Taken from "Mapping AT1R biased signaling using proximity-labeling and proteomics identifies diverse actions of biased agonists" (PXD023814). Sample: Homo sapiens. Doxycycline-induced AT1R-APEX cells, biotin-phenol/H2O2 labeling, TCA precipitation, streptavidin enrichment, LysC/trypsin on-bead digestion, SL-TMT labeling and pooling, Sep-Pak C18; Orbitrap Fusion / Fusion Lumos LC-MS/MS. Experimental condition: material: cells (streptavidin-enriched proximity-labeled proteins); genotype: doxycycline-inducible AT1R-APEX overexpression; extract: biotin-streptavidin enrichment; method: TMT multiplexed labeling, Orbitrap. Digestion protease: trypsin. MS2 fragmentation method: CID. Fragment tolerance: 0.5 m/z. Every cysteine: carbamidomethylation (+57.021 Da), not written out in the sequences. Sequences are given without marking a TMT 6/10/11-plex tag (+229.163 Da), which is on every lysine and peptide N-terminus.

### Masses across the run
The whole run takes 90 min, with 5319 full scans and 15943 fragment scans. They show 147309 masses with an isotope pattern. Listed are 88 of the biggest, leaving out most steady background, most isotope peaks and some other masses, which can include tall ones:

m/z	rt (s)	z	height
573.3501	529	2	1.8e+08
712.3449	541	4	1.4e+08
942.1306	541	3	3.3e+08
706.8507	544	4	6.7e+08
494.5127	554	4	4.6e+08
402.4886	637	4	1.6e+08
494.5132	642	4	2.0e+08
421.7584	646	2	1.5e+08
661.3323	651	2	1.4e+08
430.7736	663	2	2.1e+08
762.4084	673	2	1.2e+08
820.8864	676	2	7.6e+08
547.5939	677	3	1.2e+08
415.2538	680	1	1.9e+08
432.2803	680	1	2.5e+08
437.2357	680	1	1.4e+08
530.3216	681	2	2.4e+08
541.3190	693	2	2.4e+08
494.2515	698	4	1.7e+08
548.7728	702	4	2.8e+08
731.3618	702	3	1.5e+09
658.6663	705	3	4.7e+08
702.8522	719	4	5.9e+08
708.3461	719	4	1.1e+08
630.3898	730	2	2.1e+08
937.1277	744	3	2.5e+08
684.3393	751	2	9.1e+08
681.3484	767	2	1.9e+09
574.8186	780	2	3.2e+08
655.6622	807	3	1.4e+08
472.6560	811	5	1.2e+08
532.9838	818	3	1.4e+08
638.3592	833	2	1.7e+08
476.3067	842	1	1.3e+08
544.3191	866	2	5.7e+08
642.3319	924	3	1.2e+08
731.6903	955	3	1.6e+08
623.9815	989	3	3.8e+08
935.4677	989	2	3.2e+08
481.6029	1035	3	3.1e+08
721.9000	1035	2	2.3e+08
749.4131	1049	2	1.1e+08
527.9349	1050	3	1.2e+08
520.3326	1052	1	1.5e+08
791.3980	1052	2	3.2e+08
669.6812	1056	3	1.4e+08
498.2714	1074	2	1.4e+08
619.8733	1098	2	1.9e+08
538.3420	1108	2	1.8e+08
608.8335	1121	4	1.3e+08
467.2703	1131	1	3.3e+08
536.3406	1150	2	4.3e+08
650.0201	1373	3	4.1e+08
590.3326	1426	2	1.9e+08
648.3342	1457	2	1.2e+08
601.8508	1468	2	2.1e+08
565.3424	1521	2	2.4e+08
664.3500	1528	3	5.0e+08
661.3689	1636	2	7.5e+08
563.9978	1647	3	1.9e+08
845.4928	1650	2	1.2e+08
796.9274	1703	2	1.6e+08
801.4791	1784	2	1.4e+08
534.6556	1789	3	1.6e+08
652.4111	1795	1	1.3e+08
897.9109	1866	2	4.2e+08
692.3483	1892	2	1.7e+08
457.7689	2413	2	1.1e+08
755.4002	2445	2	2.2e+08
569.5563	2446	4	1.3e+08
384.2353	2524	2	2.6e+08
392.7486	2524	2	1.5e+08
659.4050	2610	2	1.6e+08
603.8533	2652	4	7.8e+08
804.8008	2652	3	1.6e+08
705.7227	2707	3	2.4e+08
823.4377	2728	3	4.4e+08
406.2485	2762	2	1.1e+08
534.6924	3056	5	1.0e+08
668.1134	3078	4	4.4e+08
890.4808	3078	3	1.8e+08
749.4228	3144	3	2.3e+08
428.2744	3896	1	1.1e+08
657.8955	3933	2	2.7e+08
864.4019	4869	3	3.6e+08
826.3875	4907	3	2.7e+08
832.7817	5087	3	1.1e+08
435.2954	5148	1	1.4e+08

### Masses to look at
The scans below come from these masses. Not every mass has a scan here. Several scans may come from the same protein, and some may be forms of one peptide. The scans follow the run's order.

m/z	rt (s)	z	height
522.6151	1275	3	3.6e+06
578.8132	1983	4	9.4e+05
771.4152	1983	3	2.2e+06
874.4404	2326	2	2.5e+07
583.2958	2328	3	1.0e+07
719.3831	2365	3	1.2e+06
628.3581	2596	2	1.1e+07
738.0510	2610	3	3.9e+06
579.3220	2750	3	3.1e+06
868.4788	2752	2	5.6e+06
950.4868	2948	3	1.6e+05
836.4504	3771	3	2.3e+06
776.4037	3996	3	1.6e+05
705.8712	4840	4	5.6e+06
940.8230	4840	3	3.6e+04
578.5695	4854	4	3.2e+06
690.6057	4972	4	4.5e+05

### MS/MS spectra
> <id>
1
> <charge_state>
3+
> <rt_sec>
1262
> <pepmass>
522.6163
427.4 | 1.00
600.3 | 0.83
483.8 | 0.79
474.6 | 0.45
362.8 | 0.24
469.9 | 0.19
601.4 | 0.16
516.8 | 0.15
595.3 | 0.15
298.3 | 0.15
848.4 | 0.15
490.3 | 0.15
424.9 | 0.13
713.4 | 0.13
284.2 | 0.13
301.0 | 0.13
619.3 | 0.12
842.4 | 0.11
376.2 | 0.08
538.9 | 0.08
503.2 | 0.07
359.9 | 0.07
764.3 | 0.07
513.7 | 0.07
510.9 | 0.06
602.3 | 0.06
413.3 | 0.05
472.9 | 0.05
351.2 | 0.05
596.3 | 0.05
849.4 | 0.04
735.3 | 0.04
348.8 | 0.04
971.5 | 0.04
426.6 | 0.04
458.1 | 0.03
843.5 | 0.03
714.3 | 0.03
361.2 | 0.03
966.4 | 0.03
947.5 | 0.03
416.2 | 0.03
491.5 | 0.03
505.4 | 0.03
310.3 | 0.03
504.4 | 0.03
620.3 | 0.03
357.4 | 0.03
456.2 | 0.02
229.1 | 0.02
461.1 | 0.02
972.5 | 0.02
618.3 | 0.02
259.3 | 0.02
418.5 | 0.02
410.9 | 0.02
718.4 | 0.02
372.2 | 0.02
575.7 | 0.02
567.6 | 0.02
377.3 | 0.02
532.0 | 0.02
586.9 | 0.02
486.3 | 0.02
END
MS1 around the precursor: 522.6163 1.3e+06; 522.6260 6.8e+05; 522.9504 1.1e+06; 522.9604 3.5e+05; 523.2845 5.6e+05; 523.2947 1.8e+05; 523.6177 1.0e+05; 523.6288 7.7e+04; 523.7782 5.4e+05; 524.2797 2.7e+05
Best match: MPHEELPSLQR, 0.99
From: Ras GTPase-activating-like protein IQGAP2 (IQGAP2, Q13576)
Peaks accounted for: y3 (416.2), y4 (503.2), y5 (600.3), y5++ (301.0), y6 (713.4), y6++ (357.4), y7 (842.4), y8 (971.5), b1 (361.2), b2 (458.1), b3 (595.3), b3++ (298.3), b4++ (362.8), b5++ (427.4), b6 (966.4), b6++ (483.8), b6-H2O++ (474.6), precursor-H2O+++ (516.8), b3 M+1 (596.3), y5 M+1 (601.4), y6 M+1 (714.3), y7 M+1 (843.5), y8 M+1 (972.5)

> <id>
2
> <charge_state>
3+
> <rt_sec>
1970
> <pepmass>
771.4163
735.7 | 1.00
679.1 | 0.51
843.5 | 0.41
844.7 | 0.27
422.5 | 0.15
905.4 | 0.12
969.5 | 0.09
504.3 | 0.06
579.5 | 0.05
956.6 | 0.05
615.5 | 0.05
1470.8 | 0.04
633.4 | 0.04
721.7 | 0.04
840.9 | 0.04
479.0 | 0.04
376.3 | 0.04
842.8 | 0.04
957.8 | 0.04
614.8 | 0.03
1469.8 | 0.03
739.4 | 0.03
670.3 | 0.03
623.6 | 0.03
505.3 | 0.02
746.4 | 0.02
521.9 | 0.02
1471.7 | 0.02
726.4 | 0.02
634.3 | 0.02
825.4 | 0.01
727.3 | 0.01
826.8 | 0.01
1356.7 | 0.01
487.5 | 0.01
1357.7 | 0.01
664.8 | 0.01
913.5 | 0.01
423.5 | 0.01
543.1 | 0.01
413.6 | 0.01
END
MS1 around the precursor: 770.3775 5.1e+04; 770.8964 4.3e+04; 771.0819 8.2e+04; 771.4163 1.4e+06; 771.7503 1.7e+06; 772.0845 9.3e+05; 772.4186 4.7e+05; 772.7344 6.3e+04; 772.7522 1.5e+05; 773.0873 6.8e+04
Best match: HSQSMIEDAQLPLEQK, 0.99
From: Ras GTPase-activating-like protein IQGAP2 (IQGAP2, Q13576)
Peaks accounted for: y1 (376.3), y2 (504.3), y3 (633.4), y4 (746.4), y5 (843.5), y5++ (422.5), y6 (956.6), y6++ (479.0), b6 (913.5), b8++ (579.5), b9++ (614.8), b10 (1356.7), b10++ (679.1), b11 (1469.8), b11++ (735.7), b13++ (840.9), b14++ (905.4), y2 M+1 (505.3), y3 M+1 (634.3), y6 M+1 (957.8), b10 M+1 (1357.7)

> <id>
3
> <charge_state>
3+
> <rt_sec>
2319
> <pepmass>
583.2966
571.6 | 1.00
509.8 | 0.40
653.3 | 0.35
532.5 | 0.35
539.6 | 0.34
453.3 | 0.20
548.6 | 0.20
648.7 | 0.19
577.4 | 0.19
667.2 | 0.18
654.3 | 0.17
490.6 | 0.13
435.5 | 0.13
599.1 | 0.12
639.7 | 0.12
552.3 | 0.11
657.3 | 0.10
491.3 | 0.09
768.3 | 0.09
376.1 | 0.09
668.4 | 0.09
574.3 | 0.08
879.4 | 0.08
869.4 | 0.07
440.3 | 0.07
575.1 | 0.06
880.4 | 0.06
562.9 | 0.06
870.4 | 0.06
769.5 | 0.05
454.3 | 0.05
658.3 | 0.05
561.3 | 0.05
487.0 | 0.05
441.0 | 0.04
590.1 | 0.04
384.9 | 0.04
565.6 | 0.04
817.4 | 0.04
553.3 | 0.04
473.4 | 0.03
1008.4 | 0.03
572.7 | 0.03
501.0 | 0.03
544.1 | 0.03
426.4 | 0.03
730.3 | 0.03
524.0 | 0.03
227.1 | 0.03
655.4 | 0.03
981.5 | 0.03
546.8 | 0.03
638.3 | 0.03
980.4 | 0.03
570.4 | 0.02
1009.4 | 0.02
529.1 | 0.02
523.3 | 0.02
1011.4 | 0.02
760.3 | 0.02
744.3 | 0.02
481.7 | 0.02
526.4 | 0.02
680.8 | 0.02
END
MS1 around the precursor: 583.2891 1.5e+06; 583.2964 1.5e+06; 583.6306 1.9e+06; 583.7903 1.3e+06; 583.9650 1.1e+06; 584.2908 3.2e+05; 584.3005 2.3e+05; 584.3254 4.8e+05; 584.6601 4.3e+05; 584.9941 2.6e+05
Best match: IFYPETTDVYDR, 0.99
From: Ras GTPase-activating-like protein IQGAP2 (IQGAP2, Q13576)
Peaks accounted for: y3 (453.3), y4 (552.3), y5 (667.2), y6 (768.3), y7 (869.4), y7++ (435.5), y9++ (548.6), b3 (653.3), b5 (879.4), b8++ (599.1), b9++ (648.7), b7-H2O++ (532.5), b6++ or y8-H2O++ (490.6), precursor-H2O+++ (577.4), y3 M+1 (454.3), y4 M+1 (553.3), b3 M+1 (654.3), y5 M+1 (668.4), y6 M+1 (769.5)

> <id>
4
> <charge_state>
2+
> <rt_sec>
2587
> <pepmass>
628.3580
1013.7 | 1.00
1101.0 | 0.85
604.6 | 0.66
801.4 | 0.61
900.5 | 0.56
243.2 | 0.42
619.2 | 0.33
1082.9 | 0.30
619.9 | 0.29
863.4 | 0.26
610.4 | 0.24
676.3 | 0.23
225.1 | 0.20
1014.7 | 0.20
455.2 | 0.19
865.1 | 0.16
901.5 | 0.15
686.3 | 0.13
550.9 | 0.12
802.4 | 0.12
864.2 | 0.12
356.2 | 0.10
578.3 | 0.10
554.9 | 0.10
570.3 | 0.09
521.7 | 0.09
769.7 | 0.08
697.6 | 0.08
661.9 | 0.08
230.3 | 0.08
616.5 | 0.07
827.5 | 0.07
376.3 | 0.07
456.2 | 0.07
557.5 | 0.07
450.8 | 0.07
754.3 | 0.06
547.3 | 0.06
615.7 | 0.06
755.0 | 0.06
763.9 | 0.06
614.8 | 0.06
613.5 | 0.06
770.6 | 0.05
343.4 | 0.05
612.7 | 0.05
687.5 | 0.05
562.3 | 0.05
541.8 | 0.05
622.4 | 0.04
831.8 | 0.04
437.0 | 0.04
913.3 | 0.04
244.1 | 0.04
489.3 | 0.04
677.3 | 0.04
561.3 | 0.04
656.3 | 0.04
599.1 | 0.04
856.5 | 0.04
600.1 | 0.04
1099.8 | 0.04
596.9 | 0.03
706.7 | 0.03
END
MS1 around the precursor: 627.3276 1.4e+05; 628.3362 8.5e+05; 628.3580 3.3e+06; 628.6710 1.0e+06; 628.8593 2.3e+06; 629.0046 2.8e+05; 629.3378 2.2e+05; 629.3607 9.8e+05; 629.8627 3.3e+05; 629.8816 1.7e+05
Best match: ITLEDVISH, 0.99
From: Ras GTPase-activating-like protein IQGAP2 (IQGAP2, Q13576)
Peaks accounted for: y2 (243.2), y3 (356.2), y4 (455.2), y5 (570.3), y8 (913.3), b1 (343.4), b3 (557.5), b4 (686.3), b5 (801.4), b6 (900.5), b7 (1013.7), y2-H2O (225.1), precursor-H2O++ (619.2), y4 M+1 (456.2), b4 M+1 (687.5), b5 M+1 (802.4), b6 M+1 (901.5), b7 M+1 (1014.7)

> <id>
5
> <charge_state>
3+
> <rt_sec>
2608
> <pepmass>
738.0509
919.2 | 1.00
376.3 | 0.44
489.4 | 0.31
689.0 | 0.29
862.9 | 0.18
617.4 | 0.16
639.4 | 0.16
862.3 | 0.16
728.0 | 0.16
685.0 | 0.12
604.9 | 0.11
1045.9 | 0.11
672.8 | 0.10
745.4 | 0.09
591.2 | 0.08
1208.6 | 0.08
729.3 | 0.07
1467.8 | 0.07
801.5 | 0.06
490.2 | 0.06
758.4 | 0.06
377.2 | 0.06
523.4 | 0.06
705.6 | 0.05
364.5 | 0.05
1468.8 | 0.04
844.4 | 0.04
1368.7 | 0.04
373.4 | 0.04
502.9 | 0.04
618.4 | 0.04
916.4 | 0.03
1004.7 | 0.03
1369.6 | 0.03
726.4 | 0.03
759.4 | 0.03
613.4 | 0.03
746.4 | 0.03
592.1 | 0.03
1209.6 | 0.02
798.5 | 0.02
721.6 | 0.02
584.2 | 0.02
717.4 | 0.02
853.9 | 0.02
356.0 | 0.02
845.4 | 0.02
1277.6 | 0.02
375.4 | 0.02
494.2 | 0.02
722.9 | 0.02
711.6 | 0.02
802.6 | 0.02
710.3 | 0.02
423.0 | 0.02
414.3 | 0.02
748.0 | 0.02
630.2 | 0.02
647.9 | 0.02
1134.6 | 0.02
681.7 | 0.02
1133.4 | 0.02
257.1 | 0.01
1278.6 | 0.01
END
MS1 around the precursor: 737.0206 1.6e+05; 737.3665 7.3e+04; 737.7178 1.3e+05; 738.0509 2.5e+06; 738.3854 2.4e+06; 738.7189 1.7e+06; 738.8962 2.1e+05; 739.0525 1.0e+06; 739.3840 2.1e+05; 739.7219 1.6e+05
Best match: MTEPIDEYCVQQLK, 0.99
From: Heat shock protein HSP 90-beta (HSP90AB1, P08238) (or a close relative)
Peaks accounted for: y1 (376.3), y2 (489.4), y3 (617.4), y4 (745.4), y4++ (373.4), y5 (844.4), y6 (1004.7), y6++ (502.9), y7++ (584.2), b3 (591.2), b5 (801.5), b6 (916.4), b7++ (523.4), b8 (1208.6), b8++ (604.9), b9 (1368.7), b9++ (685.0), b10 (1467.8), b11++ (798.5), b12++ (862.3), b13++ (919.2), y1 M+1 (377.2), y2 M+1 (490.2), b3 M+1 (592.1), y3 M+1 (618.4), y4 M+1 (746.4), b5 M+1 (802.6), y5 M+1 (845.4), b8 M+1 (1209.6), b9 M+1 (1369.6), b10 M+1 (1468.8)

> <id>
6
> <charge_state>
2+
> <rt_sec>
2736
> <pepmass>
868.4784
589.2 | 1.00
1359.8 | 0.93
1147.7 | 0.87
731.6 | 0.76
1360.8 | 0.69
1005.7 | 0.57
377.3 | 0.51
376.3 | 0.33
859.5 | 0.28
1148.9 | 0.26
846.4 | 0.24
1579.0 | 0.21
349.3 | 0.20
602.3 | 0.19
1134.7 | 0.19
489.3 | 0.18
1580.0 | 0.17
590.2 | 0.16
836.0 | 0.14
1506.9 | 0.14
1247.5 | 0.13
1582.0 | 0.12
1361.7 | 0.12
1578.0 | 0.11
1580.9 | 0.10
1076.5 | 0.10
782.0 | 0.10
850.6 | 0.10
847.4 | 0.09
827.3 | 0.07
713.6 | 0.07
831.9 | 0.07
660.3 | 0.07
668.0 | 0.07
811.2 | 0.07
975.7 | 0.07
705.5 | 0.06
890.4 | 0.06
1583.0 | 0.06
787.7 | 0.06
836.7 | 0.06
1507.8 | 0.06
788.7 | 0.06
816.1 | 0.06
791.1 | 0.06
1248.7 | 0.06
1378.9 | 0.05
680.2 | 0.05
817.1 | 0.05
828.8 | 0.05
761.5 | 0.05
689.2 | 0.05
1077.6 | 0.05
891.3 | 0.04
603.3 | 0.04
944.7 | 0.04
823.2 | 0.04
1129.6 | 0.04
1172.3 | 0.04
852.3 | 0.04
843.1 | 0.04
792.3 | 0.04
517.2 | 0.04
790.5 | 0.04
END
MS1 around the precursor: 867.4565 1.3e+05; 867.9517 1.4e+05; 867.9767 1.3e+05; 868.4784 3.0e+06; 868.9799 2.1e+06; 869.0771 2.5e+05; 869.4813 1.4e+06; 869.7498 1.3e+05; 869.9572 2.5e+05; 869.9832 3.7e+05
Best match: FPDATEDELLK, 0.99
From: Ras GTPase-activating-like protein IQGAP2 (IQGAP2, Q13576)
Peaks accounted for: y1 (376.3), y2 (489.3), y3 (602.3), y4 (731.6), y5 (846.4), y6 (975.7), y7 (1076.5), y8 (1147.7), y10 (1359.8), b1 (377.3), b3 (589.2), b4 (660.3), b5 (761.5), b6 (890.4), b7 (1005.7), b8 (1134.7), b9 (1247.5), y4-H2O (713.6), y8-H2O (1129.6), a1 (349.3), precursor-H2O++ (859.5), b3 M+1 (590.2), y3 M+1 (603.3), y5 M+1 (847.4), b6 M+1 (891.3), y7 M+1 (1077.6), y8 M+1 (1148.9), b9 M+1 (1248.7)

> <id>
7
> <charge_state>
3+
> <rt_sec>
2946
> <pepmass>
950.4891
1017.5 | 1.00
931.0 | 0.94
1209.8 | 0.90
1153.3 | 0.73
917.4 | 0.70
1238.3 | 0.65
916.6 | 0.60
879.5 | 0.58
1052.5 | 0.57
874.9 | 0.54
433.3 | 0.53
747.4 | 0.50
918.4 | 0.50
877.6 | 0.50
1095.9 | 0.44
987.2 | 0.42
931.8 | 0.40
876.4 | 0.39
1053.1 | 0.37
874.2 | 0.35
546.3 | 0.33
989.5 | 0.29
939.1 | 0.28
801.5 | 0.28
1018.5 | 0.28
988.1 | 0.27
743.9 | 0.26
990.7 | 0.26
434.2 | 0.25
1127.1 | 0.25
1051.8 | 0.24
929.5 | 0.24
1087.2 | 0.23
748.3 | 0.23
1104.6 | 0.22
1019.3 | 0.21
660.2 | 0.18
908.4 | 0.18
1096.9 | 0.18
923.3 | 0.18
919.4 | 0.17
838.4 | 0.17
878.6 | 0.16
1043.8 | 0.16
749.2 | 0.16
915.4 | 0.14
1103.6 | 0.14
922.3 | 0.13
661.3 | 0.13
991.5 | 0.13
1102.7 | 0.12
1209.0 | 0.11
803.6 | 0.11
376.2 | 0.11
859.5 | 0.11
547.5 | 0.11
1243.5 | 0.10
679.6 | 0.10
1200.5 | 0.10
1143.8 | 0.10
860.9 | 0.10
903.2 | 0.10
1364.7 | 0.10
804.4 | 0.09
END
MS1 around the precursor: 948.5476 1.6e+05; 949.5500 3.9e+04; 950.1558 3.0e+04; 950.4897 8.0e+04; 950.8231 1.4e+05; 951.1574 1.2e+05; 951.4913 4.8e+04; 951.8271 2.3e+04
Best match: SHYADVDPEN[+0.9840]QNFLLESNLGK, 0.35; alternatively SHYADVDPENQNFLLESNLGK via the M+1 peak, 0.20; alternatively SHYADVDPENQN[+0.9840]FLLESNLGK, 0.15; alternatively SHYADVDPENQ[+0.9840]NFLLESNLGK, 0.10
From: Sodium-coupled neutral amino acid symporter 2 (SLC38A2, Q96QD8), if the peptide is right
Peaks accounted for (first sequence): y1 (376.2), y2 (433.3), y3 (546.3), y5 (747.4), y6 (876.4), y7 (989.5), y8 (1102.7), y14++ (917.4), b7 (1017.5), b9 (1243.5), b10++ (679.6), b11++ (743.9), b13++ (874.9), b14++ (931.0), b15++ (987.2), b16++ (1052.5), b17++ (1095.9), b19++ (1209.0), a4 or y4 (660.2), y5 M+1 (748.3), b7 M+1 (1018.5)

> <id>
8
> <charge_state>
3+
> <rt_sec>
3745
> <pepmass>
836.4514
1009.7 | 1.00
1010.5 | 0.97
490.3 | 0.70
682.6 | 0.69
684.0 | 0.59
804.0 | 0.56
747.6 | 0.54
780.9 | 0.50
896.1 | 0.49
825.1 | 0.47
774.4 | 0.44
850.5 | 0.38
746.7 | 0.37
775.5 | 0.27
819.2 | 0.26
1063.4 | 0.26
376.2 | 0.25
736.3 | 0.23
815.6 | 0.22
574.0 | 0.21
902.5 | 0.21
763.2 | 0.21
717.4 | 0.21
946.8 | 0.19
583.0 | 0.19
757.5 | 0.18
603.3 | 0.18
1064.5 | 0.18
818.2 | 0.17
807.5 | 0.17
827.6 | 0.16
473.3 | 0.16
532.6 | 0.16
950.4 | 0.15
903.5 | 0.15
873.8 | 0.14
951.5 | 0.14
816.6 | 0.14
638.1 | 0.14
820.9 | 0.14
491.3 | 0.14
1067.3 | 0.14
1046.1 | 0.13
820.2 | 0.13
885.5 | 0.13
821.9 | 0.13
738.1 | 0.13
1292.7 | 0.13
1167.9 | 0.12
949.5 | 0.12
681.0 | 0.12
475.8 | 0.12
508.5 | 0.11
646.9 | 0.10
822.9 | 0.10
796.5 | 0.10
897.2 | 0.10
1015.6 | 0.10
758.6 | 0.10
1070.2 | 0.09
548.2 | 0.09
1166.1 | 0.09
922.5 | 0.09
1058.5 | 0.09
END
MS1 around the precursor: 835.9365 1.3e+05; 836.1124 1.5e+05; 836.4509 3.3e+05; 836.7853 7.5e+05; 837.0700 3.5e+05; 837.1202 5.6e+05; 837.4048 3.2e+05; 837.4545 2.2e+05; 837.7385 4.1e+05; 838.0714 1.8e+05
Best match: DAYEELLTQAEIQGNINK, 0.99
From: Ras GTPase-activating-like protein IQGAP2 (IQGAP2, Q13576)
Peaks accounted for: y1 (376.2), y2 (490.3), y3 (603.3), y4 (717.4), y5 (774.4), y6 (902.5), y7 (1015.6), y7++ (508.5), b6 (950.4), b7 (1063.4), b9 (1292.7), b9++ (646.9), b10++ (682.6), b11++ (746.7), b14++ (896.1), b16++ (1009.7), y2-NH3 (473.3), y6-NH3 (885.5), a6 (922.5), y2 M+1 (491.3), y5 M+1 (775.5), y6 M+1 (903.5), b7 M+1 (1064.5)

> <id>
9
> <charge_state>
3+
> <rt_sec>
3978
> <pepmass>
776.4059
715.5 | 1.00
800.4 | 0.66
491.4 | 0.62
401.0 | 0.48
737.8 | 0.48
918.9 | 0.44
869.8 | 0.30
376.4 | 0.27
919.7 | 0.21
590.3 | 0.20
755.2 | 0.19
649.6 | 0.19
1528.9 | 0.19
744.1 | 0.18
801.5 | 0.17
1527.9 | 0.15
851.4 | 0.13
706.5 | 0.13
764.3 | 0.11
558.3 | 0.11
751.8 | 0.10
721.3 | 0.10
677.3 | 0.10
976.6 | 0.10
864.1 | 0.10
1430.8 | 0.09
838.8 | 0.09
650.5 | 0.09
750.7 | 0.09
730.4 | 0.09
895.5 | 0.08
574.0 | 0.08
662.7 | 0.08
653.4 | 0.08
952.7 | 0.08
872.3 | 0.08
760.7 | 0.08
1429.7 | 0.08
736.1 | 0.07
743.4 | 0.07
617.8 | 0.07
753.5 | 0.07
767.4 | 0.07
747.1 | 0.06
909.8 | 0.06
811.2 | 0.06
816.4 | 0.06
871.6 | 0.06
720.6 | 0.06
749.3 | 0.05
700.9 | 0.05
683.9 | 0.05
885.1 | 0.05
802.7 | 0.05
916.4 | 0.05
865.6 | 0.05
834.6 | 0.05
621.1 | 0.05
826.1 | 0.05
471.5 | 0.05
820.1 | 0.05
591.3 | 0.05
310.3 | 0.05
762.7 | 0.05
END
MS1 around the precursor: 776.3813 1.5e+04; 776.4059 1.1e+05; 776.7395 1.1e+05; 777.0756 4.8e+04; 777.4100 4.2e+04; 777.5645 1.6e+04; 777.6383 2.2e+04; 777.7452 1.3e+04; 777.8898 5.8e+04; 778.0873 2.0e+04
Best match: GALSPGGFDDS[+79.9663]TLPLVDK, 0.50; alternatively GALSPGGFDDST[+79.9663]LPLVDK, 0.45
These differ only in where the modification sits.
From: Splicing regulator ARVCF (ARVCF, O00192)
Peaks accounted for (first sequence): y1 (376.4), y2 (491.4), y3 (590.3), y5 (800.4), y5++ (401.0), y10++ (706.5), b3 (471.5), b4 (558.3), b8 (916.4), b10++ (574.0), b13 (1527.9), b15++ (869.8), b16++ (918.9), y6-H2O (895.5), b13-H3PO4 (1429.7), b13-H3PO4++ (715.5), b13++ or b14-H3PO4++ (764.3), b17++ or y16-H2O++ (976.6), precursor-H3PO4+++ (744.1), y5 M+1 (801.5)

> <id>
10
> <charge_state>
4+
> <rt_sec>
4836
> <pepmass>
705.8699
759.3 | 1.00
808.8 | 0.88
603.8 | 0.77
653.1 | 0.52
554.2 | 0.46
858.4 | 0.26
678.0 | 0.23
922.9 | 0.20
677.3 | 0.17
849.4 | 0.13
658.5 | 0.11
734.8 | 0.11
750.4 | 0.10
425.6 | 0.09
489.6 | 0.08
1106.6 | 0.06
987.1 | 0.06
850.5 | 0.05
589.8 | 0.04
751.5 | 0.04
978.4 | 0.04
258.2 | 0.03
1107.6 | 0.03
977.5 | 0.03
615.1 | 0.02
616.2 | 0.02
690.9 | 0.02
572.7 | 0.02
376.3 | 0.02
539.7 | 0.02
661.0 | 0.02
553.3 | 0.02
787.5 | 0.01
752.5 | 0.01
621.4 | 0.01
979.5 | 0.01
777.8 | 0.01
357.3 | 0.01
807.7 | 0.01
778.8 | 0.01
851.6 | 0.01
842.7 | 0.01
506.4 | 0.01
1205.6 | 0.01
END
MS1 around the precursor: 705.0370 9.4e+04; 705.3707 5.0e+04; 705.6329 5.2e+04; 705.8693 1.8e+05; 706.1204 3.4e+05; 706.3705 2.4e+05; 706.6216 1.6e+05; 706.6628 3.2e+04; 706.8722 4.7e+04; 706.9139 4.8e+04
Best match: LYDEVQEVVYFPAVVHDNLGER, 0.90
From: Secernin-3 (SCRN3, Q0VDG4)
Peaks accounted for: y11++ (603.8), y12++ (677.3), y13++ (759.3), y14++ (808.8), y15++ (858.4), y16++ (922.9), y17+++ (658.5), b4 (750.4), b5 (849.4), b5++ (425.6), b6 (977.5), b6++ (489.6), b7 (1106.6), b7++ (554.2), b9++ (653.1), b4 M+1 (751.5), b5 M+1 (850.5), b7 M+1 (1107.6)

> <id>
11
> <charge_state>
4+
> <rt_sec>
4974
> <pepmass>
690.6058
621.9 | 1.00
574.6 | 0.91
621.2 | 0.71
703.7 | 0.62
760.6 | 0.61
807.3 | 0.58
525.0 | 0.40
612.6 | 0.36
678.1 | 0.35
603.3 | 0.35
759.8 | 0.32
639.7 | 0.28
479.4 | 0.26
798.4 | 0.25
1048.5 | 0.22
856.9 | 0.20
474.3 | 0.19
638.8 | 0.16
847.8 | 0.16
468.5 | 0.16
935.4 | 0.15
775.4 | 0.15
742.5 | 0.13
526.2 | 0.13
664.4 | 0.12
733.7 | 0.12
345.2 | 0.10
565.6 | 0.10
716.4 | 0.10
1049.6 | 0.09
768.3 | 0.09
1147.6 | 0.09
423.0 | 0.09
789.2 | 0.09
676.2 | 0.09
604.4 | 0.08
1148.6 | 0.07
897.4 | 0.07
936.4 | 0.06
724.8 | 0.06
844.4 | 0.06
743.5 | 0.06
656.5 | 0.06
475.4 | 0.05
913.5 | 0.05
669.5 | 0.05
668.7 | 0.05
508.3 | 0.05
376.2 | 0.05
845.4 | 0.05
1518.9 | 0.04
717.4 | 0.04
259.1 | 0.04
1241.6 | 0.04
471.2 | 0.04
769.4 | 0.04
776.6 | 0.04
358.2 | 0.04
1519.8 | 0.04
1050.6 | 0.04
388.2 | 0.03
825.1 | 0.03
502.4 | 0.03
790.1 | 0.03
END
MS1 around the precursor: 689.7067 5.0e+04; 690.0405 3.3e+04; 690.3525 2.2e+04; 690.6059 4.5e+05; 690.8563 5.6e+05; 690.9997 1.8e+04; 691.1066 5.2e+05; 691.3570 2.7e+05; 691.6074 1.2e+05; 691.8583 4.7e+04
Best match: WMEVCLVEELPPTTELEEGLR, 0.90
From: Ras GTPase-activating-like protein IQGAP2 (IQGAP2, Q13576)
Peaks accounted for: y3 (345.2), y4 (474.3), y5 (603.3), y6 (716.4), y11 (1241.6), y11++ (621.2), y12++ (678.1), y13++ (742.5), y14++ (807.3), b4 (775.4), b5 (935.4), b5++ (468.5), b6 (1048.5), b7 (1147.6), b7++ (574.6), b8++ (638.8), b10 (1518.9), b10++ (759.8), a1 (388.2), y14-NH3++ or y14-H2O++ (798.4), b12++ or y15++ (856.9), y4 M+1 (475.4), y5 M+1 (604.4), y6 M+1 (717.4), b4 M+1 (776.6), b5 M+1 (936.4), b6 M+1 (1049.6), b7 M+1 (1148.6), b10 M+1 (1519.8)

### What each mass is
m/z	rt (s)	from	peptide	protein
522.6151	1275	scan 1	MPHEELPSLQR	IQGAP2
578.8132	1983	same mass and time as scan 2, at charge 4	HSQSMIEDAQLPLEQK	IQGAP2
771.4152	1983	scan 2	HSQSMIEDAQLPLEQK	IQGAP2
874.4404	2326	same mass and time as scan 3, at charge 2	IFYPETTDVYDR	IQGAP2
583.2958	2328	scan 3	IFYPETTDVYDR	IQGAP2
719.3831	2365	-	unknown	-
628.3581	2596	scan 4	ITLEDVISH	IQGAP2
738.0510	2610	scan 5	MTEPIDEYCVQQLK	HSP90AB1 (or a close relative)
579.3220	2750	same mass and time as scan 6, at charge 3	FPDATEDELLK	IQGAP2
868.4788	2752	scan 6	FPDATEDELLK	IQGAP2
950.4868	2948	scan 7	SHYADVDPEN[+0.9840]QNFLLESNLGK (only a guess)	SLC38A2, if the peptide is right
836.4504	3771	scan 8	DAYEELLTQAEIQGNINK	IQGAP2
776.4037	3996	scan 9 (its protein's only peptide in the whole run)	GALSPGGFDDS[+79.9663]TLPLVDK (site uncertain)	ARVCF (rests on one peptide)
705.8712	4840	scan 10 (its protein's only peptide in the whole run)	LYDEVQEVVYFPAVVHDNLGER	SCRN3 (rests on one peptide)
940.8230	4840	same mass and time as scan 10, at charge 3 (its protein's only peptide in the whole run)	LYDEVQEVVYFPAVVHDNLGER	SCRN3 (rests on one peptide)
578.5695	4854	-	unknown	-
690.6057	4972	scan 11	WMEVCLVEELPPTTELEEGLR	IQGAP2

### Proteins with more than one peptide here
- Scans 1, 2, 3, 4, 6, 8 and 11: 7 peptides of Ras GTPase-activating-like protein IQGAP2 (IQGAP2, Q13576). These scans cover residues 1-11, 50-70, 128-139, 283-300, 840-848, 1088-1098 and 1355-1370 of its 1575 residues.